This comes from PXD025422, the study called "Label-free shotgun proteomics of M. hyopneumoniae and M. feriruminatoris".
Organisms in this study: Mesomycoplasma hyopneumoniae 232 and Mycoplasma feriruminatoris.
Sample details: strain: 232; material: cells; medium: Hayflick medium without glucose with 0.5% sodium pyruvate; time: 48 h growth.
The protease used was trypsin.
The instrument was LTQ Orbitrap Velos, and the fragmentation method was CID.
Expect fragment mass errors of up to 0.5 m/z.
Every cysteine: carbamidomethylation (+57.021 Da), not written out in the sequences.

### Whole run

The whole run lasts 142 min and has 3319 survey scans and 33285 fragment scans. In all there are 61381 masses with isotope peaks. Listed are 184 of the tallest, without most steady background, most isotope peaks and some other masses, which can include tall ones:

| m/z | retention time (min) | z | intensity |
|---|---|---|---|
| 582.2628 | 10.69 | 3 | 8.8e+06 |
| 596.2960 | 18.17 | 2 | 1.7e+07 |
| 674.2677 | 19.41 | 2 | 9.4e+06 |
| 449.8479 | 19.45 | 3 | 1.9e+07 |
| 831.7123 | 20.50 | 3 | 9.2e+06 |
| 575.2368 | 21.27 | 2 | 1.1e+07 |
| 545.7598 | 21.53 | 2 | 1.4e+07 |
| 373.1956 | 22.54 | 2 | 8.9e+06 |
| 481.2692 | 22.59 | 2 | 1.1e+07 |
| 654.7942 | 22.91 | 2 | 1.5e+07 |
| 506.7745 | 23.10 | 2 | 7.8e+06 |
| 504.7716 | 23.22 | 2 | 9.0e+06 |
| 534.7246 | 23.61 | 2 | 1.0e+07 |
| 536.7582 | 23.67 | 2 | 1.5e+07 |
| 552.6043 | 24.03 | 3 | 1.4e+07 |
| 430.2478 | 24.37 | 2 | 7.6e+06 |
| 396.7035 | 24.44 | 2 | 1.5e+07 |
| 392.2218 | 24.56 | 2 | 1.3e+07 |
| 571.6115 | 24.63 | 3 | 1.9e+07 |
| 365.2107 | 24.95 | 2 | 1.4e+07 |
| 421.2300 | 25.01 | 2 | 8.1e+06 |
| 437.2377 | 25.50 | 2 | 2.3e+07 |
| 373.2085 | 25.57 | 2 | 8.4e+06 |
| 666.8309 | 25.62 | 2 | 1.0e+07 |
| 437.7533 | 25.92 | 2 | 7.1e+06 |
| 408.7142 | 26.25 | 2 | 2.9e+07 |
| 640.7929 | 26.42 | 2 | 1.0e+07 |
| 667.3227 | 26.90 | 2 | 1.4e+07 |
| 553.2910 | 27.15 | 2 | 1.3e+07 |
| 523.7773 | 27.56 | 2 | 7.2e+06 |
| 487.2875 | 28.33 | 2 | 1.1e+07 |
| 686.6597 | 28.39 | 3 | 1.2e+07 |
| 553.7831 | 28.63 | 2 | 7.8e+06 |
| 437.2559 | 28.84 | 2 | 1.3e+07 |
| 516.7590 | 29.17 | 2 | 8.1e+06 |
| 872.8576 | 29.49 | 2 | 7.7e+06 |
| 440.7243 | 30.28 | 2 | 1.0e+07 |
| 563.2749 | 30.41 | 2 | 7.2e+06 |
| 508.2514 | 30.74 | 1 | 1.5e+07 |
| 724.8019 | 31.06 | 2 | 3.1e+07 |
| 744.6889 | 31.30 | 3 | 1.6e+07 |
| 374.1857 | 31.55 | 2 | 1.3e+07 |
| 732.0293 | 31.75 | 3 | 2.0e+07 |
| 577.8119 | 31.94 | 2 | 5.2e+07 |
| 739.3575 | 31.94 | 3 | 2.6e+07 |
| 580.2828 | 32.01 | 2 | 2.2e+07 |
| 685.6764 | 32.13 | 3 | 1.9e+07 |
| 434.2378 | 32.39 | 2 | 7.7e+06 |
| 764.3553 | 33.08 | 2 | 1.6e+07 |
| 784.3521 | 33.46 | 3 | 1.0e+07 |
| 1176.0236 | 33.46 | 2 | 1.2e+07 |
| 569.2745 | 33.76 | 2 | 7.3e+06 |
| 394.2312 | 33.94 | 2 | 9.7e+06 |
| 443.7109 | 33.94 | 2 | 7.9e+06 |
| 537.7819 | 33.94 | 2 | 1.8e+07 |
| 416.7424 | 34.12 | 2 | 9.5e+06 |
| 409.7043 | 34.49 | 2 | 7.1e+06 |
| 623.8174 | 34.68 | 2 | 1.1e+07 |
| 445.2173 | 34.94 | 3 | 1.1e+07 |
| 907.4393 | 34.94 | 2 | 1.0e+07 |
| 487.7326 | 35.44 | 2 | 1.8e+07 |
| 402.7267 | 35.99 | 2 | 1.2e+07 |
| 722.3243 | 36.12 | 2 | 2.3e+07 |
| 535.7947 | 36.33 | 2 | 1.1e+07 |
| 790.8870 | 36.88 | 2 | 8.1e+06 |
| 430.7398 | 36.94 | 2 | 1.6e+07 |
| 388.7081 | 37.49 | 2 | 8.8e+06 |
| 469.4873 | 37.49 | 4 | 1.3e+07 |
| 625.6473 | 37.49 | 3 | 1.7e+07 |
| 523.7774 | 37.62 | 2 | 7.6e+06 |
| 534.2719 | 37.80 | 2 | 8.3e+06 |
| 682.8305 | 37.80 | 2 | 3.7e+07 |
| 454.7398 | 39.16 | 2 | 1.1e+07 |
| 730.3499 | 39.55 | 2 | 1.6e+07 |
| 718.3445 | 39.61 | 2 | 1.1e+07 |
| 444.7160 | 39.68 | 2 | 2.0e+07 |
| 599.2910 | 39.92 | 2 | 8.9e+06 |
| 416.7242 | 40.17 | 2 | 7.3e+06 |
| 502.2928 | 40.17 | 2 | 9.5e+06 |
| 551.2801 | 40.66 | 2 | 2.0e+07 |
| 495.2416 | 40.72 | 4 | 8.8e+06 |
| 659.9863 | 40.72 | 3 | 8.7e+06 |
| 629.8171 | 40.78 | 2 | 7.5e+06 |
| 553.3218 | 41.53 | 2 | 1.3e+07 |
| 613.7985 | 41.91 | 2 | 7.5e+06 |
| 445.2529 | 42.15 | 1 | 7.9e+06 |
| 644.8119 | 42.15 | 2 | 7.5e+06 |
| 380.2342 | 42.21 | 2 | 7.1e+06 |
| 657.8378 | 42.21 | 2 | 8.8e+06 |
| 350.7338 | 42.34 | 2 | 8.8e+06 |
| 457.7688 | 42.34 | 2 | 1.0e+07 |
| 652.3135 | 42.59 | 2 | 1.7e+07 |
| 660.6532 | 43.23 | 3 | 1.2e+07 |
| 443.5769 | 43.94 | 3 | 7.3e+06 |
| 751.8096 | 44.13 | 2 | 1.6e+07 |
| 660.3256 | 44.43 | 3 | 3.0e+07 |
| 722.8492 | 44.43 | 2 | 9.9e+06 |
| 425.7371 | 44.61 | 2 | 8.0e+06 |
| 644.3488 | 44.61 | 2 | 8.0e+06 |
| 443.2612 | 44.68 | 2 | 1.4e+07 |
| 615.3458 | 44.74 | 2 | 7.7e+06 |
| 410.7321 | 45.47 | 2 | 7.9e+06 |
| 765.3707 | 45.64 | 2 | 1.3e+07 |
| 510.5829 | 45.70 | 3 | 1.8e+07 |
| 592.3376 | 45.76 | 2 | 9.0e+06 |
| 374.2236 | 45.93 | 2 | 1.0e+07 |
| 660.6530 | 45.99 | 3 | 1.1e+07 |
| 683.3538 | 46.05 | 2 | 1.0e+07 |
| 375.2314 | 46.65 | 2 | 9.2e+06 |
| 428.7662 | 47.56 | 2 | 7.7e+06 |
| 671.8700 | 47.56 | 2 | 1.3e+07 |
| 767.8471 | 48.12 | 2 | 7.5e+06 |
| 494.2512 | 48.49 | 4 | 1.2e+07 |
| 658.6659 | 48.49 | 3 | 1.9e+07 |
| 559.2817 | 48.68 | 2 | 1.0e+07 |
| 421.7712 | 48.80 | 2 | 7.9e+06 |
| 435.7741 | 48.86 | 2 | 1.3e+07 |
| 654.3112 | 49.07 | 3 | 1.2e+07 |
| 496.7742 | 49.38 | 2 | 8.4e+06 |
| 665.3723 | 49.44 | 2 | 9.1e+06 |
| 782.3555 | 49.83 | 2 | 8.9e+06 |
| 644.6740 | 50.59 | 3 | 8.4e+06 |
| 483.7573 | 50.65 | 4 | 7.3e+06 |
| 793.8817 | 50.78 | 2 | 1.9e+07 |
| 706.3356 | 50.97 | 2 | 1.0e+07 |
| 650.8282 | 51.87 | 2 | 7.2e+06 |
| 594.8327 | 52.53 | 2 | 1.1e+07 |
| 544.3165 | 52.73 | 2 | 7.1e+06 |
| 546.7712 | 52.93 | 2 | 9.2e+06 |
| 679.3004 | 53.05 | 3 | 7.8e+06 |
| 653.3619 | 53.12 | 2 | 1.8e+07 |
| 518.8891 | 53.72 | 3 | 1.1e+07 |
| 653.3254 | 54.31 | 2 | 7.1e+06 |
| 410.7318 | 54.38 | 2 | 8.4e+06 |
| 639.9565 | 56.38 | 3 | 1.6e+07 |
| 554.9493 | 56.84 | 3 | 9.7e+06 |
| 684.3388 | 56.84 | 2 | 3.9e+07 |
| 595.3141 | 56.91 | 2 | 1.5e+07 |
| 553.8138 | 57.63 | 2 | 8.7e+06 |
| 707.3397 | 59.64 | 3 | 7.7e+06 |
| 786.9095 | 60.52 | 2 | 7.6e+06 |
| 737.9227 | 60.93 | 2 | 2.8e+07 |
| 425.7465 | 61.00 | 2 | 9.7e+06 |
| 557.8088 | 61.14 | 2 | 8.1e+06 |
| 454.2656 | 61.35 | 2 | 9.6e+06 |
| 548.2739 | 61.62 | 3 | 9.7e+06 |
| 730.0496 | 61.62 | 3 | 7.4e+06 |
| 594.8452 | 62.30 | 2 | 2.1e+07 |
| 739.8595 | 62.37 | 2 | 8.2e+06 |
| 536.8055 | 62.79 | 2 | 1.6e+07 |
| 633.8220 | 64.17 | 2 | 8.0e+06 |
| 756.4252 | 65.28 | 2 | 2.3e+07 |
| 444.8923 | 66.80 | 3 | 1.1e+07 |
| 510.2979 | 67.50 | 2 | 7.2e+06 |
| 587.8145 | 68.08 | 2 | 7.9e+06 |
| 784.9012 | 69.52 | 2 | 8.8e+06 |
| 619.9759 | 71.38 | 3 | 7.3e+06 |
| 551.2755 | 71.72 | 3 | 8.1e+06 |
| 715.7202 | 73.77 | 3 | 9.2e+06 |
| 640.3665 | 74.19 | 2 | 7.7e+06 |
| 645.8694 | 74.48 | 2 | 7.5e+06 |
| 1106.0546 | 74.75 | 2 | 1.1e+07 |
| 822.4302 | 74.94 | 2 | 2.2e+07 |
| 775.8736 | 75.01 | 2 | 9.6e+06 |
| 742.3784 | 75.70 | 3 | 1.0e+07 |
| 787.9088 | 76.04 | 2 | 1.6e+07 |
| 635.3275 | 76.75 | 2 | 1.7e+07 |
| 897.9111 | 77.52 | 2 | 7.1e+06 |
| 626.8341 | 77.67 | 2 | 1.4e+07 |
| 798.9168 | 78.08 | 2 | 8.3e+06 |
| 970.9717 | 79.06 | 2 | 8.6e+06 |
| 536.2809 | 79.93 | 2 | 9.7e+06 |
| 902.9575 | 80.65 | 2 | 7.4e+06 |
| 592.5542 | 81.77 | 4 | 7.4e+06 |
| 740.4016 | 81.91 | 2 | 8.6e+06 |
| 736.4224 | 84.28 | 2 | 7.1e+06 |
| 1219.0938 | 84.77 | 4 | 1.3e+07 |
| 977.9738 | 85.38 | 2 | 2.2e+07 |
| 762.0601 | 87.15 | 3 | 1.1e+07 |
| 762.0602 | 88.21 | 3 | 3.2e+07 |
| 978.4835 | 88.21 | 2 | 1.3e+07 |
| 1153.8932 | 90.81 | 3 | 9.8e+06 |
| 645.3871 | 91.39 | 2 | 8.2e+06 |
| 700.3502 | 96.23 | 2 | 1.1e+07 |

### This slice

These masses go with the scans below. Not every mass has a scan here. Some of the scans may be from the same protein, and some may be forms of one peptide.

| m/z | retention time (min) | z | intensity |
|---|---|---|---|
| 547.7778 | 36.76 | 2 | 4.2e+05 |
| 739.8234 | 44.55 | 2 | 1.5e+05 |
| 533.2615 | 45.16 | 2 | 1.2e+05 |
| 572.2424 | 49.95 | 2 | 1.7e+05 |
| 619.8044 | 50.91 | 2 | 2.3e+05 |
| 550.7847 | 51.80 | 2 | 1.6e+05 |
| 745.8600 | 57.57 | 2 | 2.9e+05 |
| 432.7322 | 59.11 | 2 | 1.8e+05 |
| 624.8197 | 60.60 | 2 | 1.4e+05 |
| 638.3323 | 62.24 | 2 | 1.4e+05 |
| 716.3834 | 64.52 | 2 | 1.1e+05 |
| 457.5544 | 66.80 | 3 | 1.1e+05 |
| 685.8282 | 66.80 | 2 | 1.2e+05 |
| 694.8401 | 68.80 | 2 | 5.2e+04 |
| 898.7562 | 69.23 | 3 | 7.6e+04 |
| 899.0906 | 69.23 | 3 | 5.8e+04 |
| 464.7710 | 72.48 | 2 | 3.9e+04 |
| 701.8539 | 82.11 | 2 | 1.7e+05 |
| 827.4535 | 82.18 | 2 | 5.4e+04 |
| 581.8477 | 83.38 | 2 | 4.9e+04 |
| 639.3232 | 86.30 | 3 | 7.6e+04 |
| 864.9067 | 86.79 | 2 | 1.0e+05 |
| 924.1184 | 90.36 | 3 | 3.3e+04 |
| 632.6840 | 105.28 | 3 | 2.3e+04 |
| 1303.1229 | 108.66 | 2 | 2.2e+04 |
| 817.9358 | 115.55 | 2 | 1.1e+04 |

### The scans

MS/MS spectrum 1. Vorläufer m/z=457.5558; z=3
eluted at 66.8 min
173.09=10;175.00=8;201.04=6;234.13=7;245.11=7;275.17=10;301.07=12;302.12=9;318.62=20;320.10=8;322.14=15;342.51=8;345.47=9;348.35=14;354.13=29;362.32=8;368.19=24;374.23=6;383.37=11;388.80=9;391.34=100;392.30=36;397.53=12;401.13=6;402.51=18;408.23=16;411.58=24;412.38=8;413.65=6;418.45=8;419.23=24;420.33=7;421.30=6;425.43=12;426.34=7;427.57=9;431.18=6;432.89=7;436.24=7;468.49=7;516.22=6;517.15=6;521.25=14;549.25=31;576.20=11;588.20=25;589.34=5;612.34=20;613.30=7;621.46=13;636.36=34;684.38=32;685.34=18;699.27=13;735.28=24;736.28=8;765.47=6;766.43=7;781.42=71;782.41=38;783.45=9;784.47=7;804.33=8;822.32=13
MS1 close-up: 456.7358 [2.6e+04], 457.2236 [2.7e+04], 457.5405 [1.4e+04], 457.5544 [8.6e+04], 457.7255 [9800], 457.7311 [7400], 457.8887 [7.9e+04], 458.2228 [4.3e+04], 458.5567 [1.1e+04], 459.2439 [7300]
Candidate: YHSEAFSINFR
How sure: 0.99
Peak annotations: 636.36 y5, 549.25 y4, 588.20 b5, 368.19 b6^2, 735.28 b6, 411.58 b7^2, 318.62 y5^2, 322.14 y2, 822.32 b7, 301.07 b2, 383.37 y6-H2O^2, 275.17 y4^2, 427.57 y7^2, 804.33 b7-H2O, 175.00 y1, 736.28 b6 iso1, 436.24 y3, 517.15 b4, 516.22 b9-H2O^2, 589.34 b5 iso1

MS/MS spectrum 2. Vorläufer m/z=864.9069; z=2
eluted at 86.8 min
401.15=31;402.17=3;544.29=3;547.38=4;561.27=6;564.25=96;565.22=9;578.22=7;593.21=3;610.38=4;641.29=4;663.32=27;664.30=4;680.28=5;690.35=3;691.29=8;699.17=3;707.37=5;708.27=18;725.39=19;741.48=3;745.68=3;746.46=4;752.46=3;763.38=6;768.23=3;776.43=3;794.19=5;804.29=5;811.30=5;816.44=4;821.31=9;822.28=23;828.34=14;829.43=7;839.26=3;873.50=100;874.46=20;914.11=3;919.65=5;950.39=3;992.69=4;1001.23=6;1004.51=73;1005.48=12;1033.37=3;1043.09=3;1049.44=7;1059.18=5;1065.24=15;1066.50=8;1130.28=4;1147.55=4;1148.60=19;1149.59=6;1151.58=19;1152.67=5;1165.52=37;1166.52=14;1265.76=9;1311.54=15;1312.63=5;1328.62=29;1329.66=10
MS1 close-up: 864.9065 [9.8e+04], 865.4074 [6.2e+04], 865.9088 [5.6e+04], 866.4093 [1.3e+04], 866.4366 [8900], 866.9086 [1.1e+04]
Candidate: DYANNFMPIVYPER
How sure: 0.99
Peak annotations: 873.50 y7, 564.25 y4, 1004.51 y8, 1165.52 b10, 401.15 y3, 1328.62 b11, 663.32 y5, 874.46 y7 iso1, 725.39 b6, 1151.58 y9, 708.27 b6-NH3, 1311.54 b11-NH3, 1166.52 b10 iso1, 828.34 a7, 1005.48 y8 iso1, 1329.66 b11 iso1, 565.22 y4 iso1, 1265.76 y10, 1066.50 b9, 1049.44 b9-NH3, 578.22 b5, 561.27 b5-NH3, 1152.67 y9 iso1, 1312.63 b11-NH3 iso1, 707.37 b6-H2O, 1147.55 b10-H2O, 664.30 y5 iso1, 776.43 y6, 402.17 y3 iso1, 839.26 b7-NH3, 690.35 y11^2

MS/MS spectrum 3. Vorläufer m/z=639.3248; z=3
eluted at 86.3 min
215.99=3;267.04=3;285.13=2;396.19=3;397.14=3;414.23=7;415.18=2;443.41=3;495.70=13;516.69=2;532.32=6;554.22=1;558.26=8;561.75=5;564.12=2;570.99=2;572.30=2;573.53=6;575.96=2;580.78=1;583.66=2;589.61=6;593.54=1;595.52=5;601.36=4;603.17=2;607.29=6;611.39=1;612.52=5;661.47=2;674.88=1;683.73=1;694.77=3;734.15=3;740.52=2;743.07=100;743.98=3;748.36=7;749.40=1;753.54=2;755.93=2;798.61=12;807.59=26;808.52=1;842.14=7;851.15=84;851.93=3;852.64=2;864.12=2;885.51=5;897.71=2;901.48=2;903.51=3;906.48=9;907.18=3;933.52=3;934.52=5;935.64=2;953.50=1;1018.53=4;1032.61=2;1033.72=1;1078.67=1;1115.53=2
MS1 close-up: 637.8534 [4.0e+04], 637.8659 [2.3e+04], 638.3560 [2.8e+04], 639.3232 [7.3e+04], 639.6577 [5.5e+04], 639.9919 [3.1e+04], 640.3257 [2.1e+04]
Candidate: NTSEPLEIFHSEPFIR
How sure: 0.99
Peak annotations: 743.07 y12^2, 851.15 y14^2, 807.59 y13^2, 495.70 y12^3, 798.61 y13-H2O^2, 414.23 b4-H2O, 748.36 y6, 573.53 y9^2, 532.32 y4, 885.51 y7, 215.99 b2, 661.47 y5, 1032.61 y8, 749.40 y6 iso1, 1033.72 y8 iso1

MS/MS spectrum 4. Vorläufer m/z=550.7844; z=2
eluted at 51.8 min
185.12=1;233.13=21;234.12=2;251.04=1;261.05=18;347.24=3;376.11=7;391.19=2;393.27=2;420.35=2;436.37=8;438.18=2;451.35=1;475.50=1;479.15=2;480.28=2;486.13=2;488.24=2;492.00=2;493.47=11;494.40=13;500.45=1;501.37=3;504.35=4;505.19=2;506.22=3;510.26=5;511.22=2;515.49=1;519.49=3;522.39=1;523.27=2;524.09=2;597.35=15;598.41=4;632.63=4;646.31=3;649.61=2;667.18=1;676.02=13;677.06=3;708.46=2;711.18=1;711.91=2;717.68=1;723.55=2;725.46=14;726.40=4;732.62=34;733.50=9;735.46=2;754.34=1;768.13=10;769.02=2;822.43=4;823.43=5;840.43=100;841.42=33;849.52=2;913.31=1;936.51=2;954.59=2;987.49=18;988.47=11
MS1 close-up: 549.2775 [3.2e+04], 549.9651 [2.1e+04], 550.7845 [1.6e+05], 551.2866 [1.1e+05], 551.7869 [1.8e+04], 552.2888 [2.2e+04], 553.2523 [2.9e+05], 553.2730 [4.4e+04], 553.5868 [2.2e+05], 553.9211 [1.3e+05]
Candidate: IFDQSYTVK
How sure: 0.99
Peak annotations: 840.43 y7, 841.42 y7 iso1, 233.13 a2, 987.49 y8, 261.05 b2, 597.35 y5, 725.46 y6, 494.40 y8^2, 988.47 y8 iso1, 376.11 b3, 823.43 y7-NH3, 510.26 y4, 822.43 y7-H2O, 598.41 y5 iso1, 504.35 b4, 347.24 y3, 511.22 y4 iso1, 936.51 b8-H2O

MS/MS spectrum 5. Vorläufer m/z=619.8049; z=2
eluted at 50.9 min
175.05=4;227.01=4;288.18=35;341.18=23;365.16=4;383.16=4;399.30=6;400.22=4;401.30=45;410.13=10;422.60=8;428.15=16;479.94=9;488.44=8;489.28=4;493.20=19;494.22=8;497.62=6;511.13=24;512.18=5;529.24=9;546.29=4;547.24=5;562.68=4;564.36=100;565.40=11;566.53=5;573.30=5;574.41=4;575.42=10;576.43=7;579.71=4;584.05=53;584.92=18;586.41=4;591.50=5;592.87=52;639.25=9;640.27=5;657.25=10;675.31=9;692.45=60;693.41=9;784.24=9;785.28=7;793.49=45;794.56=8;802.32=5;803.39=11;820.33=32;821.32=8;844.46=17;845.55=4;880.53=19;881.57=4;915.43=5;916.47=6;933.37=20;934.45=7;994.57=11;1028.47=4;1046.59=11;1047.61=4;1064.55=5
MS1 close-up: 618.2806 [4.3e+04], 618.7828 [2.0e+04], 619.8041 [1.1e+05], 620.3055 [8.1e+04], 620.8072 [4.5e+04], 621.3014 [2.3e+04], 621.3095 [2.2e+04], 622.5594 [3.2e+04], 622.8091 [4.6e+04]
Candidate: EDNSTQYILR
How sure: 0.99
Peak annotations: 564.36 y4, 692.45 y5, 793.49 y6, 401.30 y3, 288.18 y2, 820.33 b7-H2O, 341.18 b3-H2O, 933.37 b8-H2O, 880.53 y7, 428.15 b4-H2O, 565.40 y4 iso1, 994.57 y8, 1046.59 b9-H2O, 657.25 b6-H2O, 529.24 b5-H2O, 675.31 b6, 693.41 y5 iso1, 794.56 y6 iso1, 547.24 b5, 1064.55 b9, 227.01 b2-H2O, 881.57 y7 iso1, 175.05 y1

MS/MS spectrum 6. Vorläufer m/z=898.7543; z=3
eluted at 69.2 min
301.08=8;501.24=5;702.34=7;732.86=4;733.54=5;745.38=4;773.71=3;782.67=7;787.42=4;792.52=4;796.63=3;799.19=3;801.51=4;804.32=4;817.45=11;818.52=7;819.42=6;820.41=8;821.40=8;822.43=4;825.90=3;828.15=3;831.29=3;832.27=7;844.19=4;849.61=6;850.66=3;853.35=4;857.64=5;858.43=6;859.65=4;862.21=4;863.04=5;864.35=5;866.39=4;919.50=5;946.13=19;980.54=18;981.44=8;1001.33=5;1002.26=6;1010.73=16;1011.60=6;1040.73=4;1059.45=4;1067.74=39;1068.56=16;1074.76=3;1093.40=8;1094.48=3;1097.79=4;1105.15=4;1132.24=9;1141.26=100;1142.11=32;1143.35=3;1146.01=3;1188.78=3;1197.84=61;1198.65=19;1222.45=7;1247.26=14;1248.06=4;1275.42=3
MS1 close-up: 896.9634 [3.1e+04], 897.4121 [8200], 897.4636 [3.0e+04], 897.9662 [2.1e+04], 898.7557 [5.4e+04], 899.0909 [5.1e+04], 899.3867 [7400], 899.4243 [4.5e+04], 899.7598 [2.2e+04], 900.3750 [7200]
Candidate: SNVIFNEDPDVNKEIYDNSPEQK
How sure: 0.99
Peak annotations: 1141.26 y19^2, 1197.84 y20^2, 1067.74 y18^2, 946.13 y16^2, 980.54 y8, 1010.73 y17^2, 1247.26 y21^2, 817.45 y7, 1132.24 y19-H2O^2, 301.08 b3, 981.44 y8 iso1, 1093.40 y9, 702.34 y6, 1222.45 y10, 818.52 y7 iso1, 501.24 y4, 919.50 b8, 732.86 y12^2, 804.32 b7, 801.51 b14^2, 787.42 b7-NH3, 1146.01 b20^2, 1094.48 y9 iso1

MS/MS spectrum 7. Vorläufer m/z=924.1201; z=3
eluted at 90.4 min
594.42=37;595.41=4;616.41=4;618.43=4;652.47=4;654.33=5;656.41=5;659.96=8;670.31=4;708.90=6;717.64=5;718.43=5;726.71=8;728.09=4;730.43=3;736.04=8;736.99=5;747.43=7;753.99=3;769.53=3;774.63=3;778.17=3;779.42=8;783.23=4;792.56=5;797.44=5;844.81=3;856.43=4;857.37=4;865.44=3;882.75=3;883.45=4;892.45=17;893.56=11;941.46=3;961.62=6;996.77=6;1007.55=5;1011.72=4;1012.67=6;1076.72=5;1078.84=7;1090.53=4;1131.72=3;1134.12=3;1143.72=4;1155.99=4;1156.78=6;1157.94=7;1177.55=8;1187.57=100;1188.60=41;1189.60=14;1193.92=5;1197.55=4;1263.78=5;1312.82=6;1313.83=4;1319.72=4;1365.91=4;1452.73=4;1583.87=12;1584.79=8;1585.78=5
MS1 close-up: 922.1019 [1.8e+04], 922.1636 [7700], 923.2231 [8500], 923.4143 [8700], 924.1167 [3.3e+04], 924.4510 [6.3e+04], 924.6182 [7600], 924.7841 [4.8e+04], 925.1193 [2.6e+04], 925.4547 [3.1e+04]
Candidate: KQDIMYIN[Deamidated]GLSTSMPEDVQLEMVK
How sure: 0.98
Peak annotations: 1187.57 y10, 1188.60 y10 iso1, 594.42 y10^2, 892.45 b7, 1583.87 b14, 893.56 b7 iso1, 1177.55 b10, 779.42 b6, 1584.79 b14 iso1, 747.43 y6, 1012.67 b18^2, 961.62 y8, 797.44 y14^2, 1076.72 b19^2, 1007.55 b8, 792.56 b14^2, 1143.72 y20^2, 1452.73 b13, 616.41 b5, 1090.53 y9, 1197.55 b21^2, 753.99 y13^2, 730.43 y6-NH3

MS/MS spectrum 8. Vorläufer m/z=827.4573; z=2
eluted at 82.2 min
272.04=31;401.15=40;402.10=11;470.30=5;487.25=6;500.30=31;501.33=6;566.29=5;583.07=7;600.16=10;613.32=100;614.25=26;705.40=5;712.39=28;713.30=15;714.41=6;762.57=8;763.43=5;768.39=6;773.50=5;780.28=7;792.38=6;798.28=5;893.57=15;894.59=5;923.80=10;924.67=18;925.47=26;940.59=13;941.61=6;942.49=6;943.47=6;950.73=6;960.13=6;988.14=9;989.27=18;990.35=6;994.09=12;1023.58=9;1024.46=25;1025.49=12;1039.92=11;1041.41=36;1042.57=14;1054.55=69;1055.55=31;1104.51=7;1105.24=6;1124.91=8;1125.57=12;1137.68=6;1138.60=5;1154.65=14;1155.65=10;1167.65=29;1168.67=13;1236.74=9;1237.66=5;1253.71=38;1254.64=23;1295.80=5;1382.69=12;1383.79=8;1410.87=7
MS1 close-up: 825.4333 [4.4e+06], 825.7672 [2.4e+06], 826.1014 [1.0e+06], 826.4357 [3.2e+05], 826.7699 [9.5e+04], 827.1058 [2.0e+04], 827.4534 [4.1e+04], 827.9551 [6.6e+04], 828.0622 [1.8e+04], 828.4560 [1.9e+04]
Candidate: IMNQINDLVIVEPR
How sure: 0.99
Peak annotations: 613.32 y5, 1054.55 y9, 401.15 y3, 1253.71 b11, 1041.41 b9, 1055.55 y9 iso1, 500.30 y4, 272.04 y2, 1167.65 y10, 712.39 y6, 614.25 y5 iso1, 925.47 b8-NH3, 1024.46 b9-NH3, 1254.64 b11 iso1, 713.30 y6 iso1, 1042.57 b9 iso1, 1154.65 b10, 1168.67 y10 iso1, 940.59 y8, 1025.49 b9-NH3 iso1, 1382.69 b12, 402.10 y3 iso1, 600.16 b5, 1155.65 b10 iso1, 1023.58 b9-H2O, 1383.79 b12 iso1, 487.25 b4, 941.61 y8 iso1, 1137.68 b10-NH3, 501.33 y4 iso1, 470.30 b4-NH3, 705.40 y12^2, 1295.80 y11

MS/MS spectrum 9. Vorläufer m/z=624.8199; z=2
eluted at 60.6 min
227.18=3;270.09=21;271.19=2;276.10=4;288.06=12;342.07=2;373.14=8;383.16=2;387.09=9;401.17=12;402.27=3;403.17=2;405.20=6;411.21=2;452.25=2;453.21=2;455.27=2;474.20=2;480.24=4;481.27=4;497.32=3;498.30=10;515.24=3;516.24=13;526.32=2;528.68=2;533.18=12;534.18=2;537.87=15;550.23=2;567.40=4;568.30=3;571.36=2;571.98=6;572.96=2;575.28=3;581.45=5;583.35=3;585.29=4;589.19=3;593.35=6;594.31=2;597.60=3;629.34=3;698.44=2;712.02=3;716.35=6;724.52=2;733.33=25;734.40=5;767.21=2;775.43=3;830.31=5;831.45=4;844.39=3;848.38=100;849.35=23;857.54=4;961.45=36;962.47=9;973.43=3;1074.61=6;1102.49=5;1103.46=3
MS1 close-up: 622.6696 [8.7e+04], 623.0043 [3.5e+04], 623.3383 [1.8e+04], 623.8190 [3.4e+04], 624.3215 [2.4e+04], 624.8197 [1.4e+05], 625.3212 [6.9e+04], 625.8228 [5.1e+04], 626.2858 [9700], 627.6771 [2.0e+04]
Candidate: SSLIDLSQEEK
How sure: 0.99
Peak annotations: 848.38 y7, 961.45 y8, 733.33 y6, 849.35 y7 iso1, 270.09 b3-H2O, 537.87 y9^2, 516.24 b5, 288.06 b3, 401.17 b4, 533.18 y4, 498.30 b5-H2O, 962.47 y8 iso1, 387.09 y3-H2O, 373.14 a4, 405.20 y3, 1074.61 y9, 830.31 y7-H2O, 1102.49 b10, 734.40 y6 iso1, 481.27 y8^2, 276.10 y2, 831.45 y7-H2O iso1, 844.39 b8, 515.24 y4-H2O, 629.34 b6, 973.43 b9, 1103.46 b10 iso1, 402.27 b4 iso1, 698.44 b7-H2O, 383.16 b4-H2O, 534.18 y4 iso1

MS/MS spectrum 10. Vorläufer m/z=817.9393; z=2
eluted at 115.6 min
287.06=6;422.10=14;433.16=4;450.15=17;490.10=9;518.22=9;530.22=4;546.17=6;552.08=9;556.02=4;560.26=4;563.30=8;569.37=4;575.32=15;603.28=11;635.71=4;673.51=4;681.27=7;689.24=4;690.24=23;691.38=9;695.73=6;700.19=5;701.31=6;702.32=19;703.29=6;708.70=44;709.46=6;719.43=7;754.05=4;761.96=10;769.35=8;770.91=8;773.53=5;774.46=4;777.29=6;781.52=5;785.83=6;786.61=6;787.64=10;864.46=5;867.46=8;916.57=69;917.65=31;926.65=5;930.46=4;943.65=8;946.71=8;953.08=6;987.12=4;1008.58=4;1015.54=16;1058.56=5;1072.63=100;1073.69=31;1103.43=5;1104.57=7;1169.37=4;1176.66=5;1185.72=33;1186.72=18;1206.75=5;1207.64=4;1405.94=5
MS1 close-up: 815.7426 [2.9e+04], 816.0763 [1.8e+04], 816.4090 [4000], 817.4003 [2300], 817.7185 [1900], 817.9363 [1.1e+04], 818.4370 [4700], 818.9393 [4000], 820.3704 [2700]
Candidate: NDGYIGVLIDDLVTK
How sure: 0.99
Peak annotations: 1072.63 y10, 916.57 y8, 1185.72 y11, 917.65 y8 iso1, 1073.69 y10 iso1, 690.24 y6, 702.32 b7-NH3, 1186.72 y11 iso1, 450.15 b4, 1015.54 y9, 575.32 y5, 422.10 a4, 603.28 b6-NH3, 691.38 y6 iso1, 563.30 b5, 719.43 b7, 287.06 b3, 546.17 b5-NH3, 701.31 b7-H2O, 703.29 b7-NH3 iso1, 433.16 b4-NH3

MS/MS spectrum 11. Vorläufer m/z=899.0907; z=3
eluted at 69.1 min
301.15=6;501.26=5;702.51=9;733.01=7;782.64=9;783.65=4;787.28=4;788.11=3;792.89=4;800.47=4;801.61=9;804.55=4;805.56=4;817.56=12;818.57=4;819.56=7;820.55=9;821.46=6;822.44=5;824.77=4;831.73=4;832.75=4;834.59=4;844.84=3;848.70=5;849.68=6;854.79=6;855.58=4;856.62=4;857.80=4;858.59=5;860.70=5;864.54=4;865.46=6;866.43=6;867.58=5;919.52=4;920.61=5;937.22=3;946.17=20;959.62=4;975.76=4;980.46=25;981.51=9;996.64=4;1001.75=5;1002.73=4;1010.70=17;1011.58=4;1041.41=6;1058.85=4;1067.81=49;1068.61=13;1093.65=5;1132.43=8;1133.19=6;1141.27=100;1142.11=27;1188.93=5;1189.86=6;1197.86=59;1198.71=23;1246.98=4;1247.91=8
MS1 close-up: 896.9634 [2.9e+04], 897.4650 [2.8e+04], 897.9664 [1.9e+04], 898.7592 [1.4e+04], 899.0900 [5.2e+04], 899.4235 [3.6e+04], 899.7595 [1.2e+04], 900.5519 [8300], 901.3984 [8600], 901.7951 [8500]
Candidate: SNVIFNEDPDVNKEIYDNSPEQK isolated at M+1
How sure: 0.90
Lower-ranked matches: SNVIFN[Deamidated]EDPDVNKEIYDNSPEQK (prob. 0.05)
Peak annotations, assuming the first: 1141.27 y19^2, 1197.86 y20^2, 1067.81 y18^2, 980.46 y8, 946.17 y16^2, 1010.70 y17^2, 817.56 y7, 782.64 y13^2, 801.61 b14^2, 981.51 y8 iso1, 702.51 y6, 733.01 y12^2, 301.15 b3, 501.26 y4, 1093.65 y9, 818.57 y7 iso1, 919.52 b8, 800.47 y7-NH3, 804.55 b7

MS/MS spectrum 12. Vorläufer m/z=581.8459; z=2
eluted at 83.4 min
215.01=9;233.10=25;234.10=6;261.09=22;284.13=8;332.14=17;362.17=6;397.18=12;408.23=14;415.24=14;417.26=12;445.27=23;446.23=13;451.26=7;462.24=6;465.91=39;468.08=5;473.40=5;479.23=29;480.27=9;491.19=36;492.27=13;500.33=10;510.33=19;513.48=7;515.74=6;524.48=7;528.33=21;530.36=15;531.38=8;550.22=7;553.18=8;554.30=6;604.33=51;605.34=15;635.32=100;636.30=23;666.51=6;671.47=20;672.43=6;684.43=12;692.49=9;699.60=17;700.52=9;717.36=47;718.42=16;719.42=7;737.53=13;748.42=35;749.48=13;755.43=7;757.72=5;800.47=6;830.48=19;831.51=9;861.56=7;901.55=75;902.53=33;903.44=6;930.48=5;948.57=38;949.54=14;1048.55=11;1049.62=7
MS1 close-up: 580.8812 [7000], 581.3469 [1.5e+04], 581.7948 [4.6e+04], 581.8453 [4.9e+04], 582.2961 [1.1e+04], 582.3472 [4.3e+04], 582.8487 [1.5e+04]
Candidate: ITSLLGVAFNK
How sure: 0.99
Peak annotations: 635.32 y6, 465.91 y9-H2O^2, 948.57 y9, 748.42 y7, 479.23 y4, 636.30 y6 iso1, 261.09 y2, 528.33 b5, 510.33 b5-H2O, 408.23 y3, 949.54 y9 iso1, 415.24 b4, 737.53 b8-H2O, 749.48 y7 iso1, 684.43 b7, 397.18 b4-H2O, 500.33 a5, 480.27 y4 iso1, 215.01 b2, 284.13 b3-H2O, 755.43 b8, 861.56 y8, 462.24 y4-NH3, 666.51 b7-H2O, 930.48 y9-H2O

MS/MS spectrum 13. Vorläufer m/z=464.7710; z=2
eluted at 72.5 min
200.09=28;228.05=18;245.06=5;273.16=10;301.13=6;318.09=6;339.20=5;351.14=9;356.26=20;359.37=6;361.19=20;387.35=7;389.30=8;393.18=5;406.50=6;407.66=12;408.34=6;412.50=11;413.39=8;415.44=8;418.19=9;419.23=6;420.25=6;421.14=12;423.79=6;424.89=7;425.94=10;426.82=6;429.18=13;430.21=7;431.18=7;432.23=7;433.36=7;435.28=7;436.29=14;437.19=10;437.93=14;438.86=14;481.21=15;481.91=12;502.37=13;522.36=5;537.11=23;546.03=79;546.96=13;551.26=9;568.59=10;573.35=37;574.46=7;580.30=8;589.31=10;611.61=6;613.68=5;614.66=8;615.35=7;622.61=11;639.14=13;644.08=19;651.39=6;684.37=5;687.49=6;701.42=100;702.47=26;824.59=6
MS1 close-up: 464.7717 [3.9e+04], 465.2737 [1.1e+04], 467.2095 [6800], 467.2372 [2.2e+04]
Candidate: NIQLVWR
How sure: 0.90
Peak annotations: 701.42 y5, 573.35 y4, 200.09 a2, 702.47 y5 iso1, 356.26 b3, 361.19 y2, 228.05 b2, 551.26 b5-NH3, 574.46 y4 iso1, 684.37 y5-NH3, 339.20 b3-NH3

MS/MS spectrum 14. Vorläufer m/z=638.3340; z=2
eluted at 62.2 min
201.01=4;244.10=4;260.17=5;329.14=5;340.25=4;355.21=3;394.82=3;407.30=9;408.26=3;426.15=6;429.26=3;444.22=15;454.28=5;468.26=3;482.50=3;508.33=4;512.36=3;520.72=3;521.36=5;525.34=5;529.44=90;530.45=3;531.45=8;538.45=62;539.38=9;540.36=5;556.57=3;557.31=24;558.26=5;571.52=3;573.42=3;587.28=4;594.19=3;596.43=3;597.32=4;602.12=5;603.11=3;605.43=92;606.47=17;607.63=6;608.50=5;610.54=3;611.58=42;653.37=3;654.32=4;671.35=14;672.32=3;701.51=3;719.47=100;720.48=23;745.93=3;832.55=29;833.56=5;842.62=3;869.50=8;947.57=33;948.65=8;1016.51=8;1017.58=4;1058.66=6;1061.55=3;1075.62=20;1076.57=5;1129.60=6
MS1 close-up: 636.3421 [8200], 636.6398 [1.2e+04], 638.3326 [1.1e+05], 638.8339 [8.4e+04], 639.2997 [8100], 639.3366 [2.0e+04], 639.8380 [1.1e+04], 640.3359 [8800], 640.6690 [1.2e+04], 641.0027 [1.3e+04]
Candidate: AEQDINPTFLK
How sure: 0.99
Peak annotations: 719.47 y6, 605.43 y5, 529.44 y9-H2O^2, 538.45 y9^2, 947.57 y8, 832.55 y7, 557.31 b5, 720.48 y6 iso1, 1075.62 y9, 606.47 y5 iso1, 444.22 b4, 671.35 b6, 407.30 y3, 948.65 y8 iso1, 1016.51 b9, 869.50 b8, 1129.60 b10, 426.15 b4-H2O, 1058.66 y9-NH3, 1076.57 y9 iso1, 329.14 b3, 558.26 b5 iso1, 260.17 y2, 833.56 y7 iso1, 508.33 y4, 1017.58 b9 iso1, 654.32 b6-NH3, 653.37 b6-H2O, 672.32 b6 iso1, 408.26 y3 iso1, 701.51 y6-H2O

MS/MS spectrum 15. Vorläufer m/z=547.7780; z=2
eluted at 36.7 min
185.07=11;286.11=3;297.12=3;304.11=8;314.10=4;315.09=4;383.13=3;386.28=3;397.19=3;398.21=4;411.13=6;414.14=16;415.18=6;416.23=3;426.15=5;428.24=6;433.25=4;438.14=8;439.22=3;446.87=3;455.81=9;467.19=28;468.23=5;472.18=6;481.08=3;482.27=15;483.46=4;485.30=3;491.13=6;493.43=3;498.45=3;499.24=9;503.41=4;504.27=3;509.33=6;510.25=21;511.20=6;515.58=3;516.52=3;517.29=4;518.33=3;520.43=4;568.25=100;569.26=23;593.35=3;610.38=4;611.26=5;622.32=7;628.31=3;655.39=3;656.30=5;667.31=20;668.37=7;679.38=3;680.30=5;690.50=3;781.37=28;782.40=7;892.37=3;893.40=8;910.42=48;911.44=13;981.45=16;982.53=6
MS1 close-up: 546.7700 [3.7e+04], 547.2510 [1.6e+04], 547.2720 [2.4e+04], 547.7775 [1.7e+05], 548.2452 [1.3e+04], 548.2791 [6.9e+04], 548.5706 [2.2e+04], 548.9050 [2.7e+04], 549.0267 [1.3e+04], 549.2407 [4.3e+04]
Candidate: IAENVTYER
How sure: 0.99
Peak annotations: 568.25 y4, 910.42 y7, 467.19 y3, 781.37 y6, 569.26 y4 iso1, 510.25 b5-NH3, 667.31 y5, 981.45 y8, 482.27 y8-H2O^2, 911.44 y7 iso1, 185.07 b2, 499.24 a5, 455.81 y7^2, 893.40 y7-NH3, 304.11 y2, 782.40 y6 iso1, 668.37 y5 iso1, 982.53 y8 iso1, 411.13 b4-NH3, 509.33 b5-H2O, 428.24 b4, 511.20 b5-NH3 iso1, 468.23 y3 iso1, 611.26 b6-NH3, 314.10 b3, 610.38 b6-H2O, 628.31 b6

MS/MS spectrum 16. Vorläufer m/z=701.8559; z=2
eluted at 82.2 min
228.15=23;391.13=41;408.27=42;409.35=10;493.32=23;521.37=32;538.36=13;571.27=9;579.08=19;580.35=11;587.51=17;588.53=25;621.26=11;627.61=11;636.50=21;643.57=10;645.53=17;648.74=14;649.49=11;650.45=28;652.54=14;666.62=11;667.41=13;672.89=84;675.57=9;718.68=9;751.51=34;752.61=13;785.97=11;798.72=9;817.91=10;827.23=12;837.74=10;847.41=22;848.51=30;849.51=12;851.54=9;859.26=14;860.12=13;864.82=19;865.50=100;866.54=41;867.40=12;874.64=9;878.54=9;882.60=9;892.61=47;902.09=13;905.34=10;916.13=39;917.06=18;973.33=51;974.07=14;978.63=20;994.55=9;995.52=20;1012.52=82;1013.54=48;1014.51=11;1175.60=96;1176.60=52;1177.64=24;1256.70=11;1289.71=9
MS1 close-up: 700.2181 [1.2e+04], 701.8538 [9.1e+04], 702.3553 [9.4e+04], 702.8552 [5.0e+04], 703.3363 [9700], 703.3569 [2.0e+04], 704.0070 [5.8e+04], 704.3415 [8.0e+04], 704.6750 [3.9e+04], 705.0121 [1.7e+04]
Candidate: INYFNTEIFNK
How sure: 0.99
Peak annotations: 865.50 y7, 1175.60 y9, 1012.52 y8, 1176.60 y9 iso1, 1013.54 y8 iso1, 408.27 y3, 866.54 y7 iso1, 391.13 b3, 751.51 y6, 521.37 y4, 650.45 y5, 588.53 y9^2, 228.15 b2, 995.52 b8, 645.53 y10^2, 752.61 y6 iso1, 538.36 b4, 1256.70 b10, 409.35 y3 iso1, 994.55 y8-H2O, 1289.71 y10

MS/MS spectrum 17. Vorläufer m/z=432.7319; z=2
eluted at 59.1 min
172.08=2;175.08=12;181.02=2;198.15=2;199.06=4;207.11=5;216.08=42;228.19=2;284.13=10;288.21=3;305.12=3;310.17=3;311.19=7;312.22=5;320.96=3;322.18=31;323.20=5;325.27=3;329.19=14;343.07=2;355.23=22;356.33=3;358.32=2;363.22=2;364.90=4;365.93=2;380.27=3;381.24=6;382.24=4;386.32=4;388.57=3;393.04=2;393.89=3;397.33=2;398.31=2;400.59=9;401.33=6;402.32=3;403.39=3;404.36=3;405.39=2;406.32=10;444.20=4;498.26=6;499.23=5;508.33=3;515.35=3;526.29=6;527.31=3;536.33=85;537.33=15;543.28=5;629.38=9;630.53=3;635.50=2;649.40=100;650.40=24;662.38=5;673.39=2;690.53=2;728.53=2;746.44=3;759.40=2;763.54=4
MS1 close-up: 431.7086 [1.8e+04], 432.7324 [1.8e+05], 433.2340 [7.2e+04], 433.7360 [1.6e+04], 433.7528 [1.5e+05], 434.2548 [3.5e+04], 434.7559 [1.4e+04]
Candidate: TNLDVFR
How sure: 0.99
Peak annotations: 649.40 y5, 536.33 y4, 216.08 b2, 322.18 y2, 650.40 y5 iso1, 537.33 y4 iso1, 329.19 b3, 175.08 y1, 311.19 b3-H2O, 526.29 b5-NH3, 662.38 a6, 543.28 b5, 444.20 b4, 199.06 b2-NH3, 305.12 y2-NH3, 527.31 b5-NH3 iso1, 198.15 b2-H2O, 673.39 b6-NH3

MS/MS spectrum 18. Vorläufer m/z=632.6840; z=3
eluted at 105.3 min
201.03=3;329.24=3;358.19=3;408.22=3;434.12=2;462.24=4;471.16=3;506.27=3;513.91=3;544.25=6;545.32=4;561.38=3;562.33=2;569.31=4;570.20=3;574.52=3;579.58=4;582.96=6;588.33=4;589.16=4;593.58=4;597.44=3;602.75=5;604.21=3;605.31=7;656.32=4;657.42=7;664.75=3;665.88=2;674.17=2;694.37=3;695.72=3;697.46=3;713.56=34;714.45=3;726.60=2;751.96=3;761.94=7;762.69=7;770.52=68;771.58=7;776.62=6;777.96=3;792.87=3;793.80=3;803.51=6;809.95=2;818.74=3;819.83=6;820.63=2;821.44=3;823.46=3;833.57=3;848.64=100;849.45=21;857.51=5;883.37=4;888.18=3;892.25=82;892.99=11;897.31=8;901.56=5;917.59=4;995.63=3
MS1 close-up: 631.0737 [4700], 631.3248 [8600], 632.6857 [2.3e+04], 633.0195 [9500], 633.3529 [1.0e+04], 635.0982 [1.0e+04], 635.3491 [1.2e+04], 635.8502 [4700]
Candidate: ISGVNPADIQMLLFHIK
How sure: 0.99
Peak annotations: 848.64 y15^2, 892.25 y16^2, 770.52 y6, 713.56 y12^2, 657.42 y5, 771.58 y6 iso1, 544.25 y4, 901.56 y7, 471.16 b5, 995.63 b10, 201.03 b2

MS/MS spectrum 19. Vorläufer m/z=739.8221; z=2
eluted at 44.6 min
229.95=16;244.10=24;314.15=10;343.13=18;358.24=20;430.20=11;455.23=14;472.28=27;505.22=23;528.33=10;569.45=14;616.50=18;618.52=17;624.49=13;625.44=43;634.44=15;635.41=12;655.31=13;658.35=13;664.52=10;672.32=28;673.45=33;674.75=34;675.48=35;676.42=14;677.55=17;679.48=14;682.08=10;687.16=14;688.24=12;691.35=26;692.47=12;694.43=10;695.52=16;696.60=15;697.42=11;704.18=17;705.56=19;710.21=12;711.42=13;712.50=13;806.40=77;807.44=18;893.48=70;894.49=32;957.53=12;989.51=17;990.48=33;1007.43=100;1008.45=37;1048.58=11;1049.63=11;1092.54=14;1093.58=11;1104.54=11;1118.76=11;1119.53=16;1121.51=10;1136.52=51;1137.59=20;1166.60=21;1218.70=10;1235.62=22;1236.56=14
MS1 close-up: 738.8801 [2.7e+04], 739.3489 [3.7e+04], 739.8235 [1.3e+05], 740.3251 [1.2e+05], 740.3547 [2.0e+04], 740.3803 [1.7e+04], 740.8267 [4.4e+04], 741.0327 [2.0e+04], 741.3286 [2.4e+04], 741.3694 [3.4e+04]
Candidate: DNLENSN[Deamidated]GEFNPK
How sure: 0.95
Peak annotations: 1007.43 y9, 806.40 y7, 893.48 y8, 1136.52 y10, 625.44 y11^2, 1008.45 y9 iso1, 673.45 b6, 894.49 y8 iso1, 472.28 b4, 691.35 y6, 244.10 y2, 505.22 y4, 1235.62 b11, 358.24 y3, 1137.59 y10 iso1, 343.13 b3, 807.44 y7 iso1, 229.95 b2, 1119.53 y10-NH3, 634.44 y5, 455.23 b4-NH3, 1236.56 b11 iso1, 655.31 b6-H2O, 692.47 y6 iso1, 1104.54 b10-NH3, 1121.51 b10

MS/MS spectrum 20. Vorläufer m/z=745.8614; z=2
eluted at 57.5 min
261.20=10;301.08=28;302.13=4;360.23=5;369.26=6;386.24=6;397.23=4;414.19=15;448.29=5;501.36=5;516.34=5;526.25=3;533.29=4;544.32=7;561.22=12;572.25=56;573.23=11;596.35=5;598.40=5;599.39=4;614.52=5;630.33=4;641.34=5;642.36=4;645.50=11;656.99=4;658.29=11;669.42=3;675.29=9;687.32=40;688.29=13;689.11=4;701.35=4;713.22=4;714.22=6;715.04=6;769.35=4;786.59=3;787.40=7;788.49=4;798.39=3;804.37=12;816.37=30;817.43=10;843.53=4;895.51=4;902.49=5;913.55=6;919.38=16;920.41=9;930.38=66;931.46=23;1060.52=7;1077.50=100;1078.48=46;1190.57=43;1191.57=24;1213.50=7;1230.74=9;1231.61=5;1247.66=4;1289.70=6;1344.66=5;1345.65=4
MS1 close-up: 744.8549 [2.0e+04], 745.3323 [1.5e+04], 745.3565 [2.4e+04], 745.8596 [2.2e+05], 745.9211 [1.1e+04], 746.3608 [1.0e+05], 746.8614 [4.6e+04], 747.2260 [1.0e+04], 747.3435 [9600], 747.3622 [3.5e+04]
Compared with scan 6, this peptide measures about 1203.53 Da lighter. Shared peaks include that scan's b3, b7 and b8. Moved by the same mass, divided by the ion's charge: scan 6's y21^2 to 645.50 (y11^2 here).
Candidate: SNVIFNEDPDVNK
How sure: 0.99
Peak annotations: 1077.50 y9, 930.38 y8, 572.25 y5, 1078.48 y9 iso1, 1190.57 y10, 687.32 y6, 816.37 y7, 301.08 b3, 1191.57 y10 iso1, 931.46 y8 iso1, 919.38 b8, 414.19 b4, 688.29 y6 iso1, 804.37 b7, 561.22 b5, 658.29 b6-NH3, 573.23 y5 iso1, 645.50 y11^2, 817.43 y7 iso1, 261.20 y2, 920.41 b8 iso1, 675.29 b6, 544.32 b5-NH3, 787.40 b7-NH3, 1213.50 b11-NH3, 1060.52 y9-NH3, 1289.70 y11, 386.24 a4, 1344.66 b12, 902.49 b8-NH3, 360.23 y3, 533.29 a5, 1345.65 b12 iso1, 788.49 b7-NH3 iso1, 397.23 b4-NH3, 798.39 y7-H2O

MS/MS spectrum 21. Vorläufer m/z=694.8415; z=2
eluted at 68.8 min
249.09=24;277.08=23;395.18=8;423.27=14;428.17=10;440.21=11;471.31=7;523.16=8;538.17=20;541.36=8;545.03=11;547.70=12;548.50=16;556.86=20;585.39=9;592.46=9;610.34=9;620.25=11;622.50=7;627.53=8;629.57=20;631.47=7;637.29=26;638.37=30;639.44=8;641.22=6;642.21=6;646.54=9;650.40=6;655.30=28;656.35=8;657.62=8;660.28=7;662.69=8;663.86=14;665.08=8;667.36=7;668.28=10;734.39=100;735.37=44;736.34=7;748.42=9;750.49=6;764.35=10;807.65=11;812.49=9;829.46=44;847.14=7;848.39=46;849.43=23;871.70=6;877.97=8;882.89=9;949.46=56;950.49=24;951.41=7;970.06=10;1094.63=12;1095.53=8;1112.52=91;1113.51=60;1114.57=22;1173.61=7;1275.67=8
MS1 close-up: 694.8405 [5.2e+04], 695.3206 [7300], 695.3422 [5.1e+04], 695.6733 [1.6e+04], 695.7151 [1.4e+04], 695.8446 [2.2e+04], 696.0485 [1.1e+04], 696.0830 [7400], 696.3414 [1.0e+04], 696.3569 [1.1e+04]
Candidate: IYYTNPVDFEK
How sure: 0.99
Peak annotations: 734.39 y6, 1112.52 y9, 949.46 y8, 848.39 y7, 735.37 y6 iso1, 638.37 y10^2 or b5-NH3, 655.30 b5, 637.29 y5, 249.09 a2, 950.49 y8 iso1, 277.08 b2, 849.43 y7 iso1, 538.17 y4, 556.86 y9^2, 423.27 y3, 440.21 b3, 620.25 y5-NH3, 541.36 b4, 523.16 b4-H2O, 1275.67 y10, 656.35 b5 iso1

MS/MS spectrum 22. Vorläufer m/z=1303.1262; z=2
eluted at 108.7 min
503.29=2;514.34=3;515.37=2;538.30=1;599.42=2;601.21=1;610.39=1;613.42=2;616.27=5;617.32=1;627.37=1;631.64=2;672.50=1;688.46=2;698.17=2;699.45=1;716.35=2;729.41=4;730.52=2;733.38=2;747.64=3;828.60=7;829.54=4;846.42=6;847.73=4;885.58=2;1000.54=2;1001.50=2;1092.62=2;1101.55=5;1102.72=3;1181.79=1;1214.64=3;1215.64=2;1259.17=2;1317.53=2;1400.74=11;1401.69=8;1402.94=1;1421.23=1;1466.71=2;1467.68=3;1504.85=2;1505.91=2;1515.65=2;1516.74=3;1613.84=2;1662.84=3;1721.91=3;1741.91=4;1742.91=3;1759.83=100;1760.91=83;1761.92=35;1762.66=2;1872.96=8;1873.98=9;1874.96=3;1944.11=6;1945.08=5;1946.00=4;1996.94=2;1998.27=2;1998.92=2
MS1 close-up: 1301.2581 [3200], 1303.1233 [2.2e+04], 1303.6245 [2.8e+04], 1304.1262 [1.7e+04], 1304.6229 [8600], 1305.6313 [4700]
Candidate: LVSQSFAIPFDGEITDFEAEDFK
How sure: 0.99
Peak annotations: 1759.83 y15, 1760.91 y15 iso1, 1400.74 y12, 1873.98 y16 iso1, 1401.69 y12 iso1, 1872.96 y16, 828.60 b8-H2O, 846.42 b8, 1944.11 y17, 1945.08 y17 iso1, 1101.55 y9, 1741.91 y15-H2O, 1102.72 y9 iso1, 1214.64 y10, 1662.84 y14, 1996.94 b18, 1504.85 b14, 1215.64 y10 iso1, 1515.65 y13, 1505.91 b14 iso1, 1000.54 y8, 733.38 b7, 1001.50 y8 iso1, 538.30 y4

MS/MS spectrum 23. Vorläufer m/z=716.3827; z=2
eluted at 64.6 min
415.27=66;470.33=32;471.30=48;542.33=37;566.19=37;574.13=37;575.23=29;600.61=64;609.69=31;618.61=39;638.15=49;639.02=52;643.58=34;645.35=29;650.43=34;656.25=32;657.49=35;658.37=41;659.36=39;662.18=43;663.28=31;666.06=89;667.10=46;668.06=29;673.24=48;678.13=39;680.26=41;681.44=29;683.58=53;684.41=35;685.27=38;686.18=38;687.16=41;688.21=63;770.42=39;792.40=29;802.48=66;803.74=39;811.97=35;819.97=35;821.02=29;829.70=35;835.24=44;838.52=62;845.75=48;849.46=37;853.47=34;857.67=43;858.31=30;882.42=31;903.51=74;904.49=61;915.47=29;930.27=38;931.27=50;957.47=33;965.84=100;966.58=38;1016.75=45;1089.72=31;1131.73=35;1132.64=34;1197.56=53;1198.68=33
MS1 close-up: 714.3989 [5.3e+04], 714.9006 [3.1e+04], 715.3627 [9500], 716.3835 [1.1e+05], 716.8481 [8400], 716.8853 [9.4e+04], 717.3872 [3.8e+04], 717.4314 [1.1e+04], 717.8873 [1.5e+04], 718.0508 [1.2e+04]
Candidate: LWDITVEKPDSK isolated at M+1
How sure: 0.98
Peak annotations: 903.51 y8, 415.27 b3, 802.48 y7, 1197.56 b10, 1016.75 y9, 1131.73 y10, 1198.68 b10 iso1

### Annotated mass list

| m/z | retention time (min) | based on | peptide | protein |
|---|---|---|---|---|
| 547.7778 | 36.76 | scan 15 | IAENVTYER | mhp400 |
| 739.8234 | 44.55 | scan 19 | DNLENSN[Deamidated]GEFNPK | mhp400 |
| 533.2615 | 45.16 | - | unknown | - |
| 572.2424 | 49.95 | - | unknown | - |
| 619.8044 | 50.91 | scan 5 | EDNSTQYILR | mhp400 |
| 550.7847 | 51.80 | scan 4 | IFDQSYTVK | mhp400 |
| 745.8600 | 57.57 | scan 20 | SNVIFNEDPDVNK | mhp400 |
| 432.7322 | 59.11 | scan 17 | TNLDVFR | mhp400 |
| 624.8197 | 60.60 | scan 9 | SSLIDLSQEEK | mhp170 |
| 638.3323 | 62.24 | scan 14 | AEQDINPTFLK | mhp170 |
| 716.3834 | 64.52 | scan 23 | LWDITVEKPDSK isolated at M+1 | mhp400 |
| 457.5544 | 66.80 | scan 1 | YHSEAFSINFR | - |
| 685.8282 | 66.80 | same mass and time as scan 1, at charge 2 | YHSEAFSINFR | - |
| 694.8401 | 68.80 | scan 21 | IYYTNPVDFEK | mhp170 |
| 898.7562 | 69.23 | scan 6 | SNVIFNEDPDVNKEIYDNSPEQK | mhp400 |
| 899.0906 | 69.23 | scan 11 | SNVIFNEDPDVNKEIYDNSPEQK isolated at M+1 | mhp400 |
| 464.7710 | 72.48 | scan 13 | NIQLVWR | mhp400 |
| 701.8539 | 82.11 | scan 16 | INYFNTEIFNK | mhp400 |
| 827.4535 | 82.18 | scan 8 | IMNQINDLVIVEPR | mhp400 |
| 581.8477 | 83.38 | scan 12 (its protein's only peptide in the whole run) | ITSLLGVAFNK | mhp449 (rests on one peptide) |
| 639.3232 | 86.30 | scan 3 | NTSEPLEIFHSEPFIR | mhp170 |
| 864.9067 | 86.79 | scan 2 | DYANNFMPIVYPER | mhp400 |
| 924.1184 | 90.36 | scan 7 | KQDIMYIN[Deamidated]GLSTSMPEDVQLEMVK | mnmG |
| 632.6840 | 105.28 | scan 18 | ISGVNPADIQMLLFHIK | mnmG |
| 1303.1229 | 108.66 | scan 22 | LVSQSFAIPFDGEITDFEAEDFK | mhp170 |
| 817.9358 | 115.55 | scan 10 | NDGYIGVLIDDLVTK | mnmG |

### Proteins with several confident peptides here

- Scans 2, 4, 5, 6, 8, 11, 13, 15, 16, 17, 19, 20 and 23: 12 peptides of DNA methylase N-4/N-6 domain-containing protein (mhp400, Q600Q5, Mesomycoplasma hyopneumoniae). These scans cover residues 85-144, 164-175, 189-195, 201-214, 227-235, 324-332 and 359-376 of its 420 residues.
- Scans 3, 9, 14, 21 and 22: 5 peptides of Lipoprotein (mhp170, Q601N2, Mesomycoplasma hyopneumoniae). These scans cover residues 82-92, 121-131, 205-215 and 303-341 of its 350 residues.
- Scans 7, 10 and 18: 3 peptides of tRNA uridine 5-carboxymethylaminomethyl modification enzyme MnmG (mnmG, Q602E7, Mesomycoplasma hyopneumoniae). These scans cover residues 307-330, 410-424 and 593-609 of its 619 residues.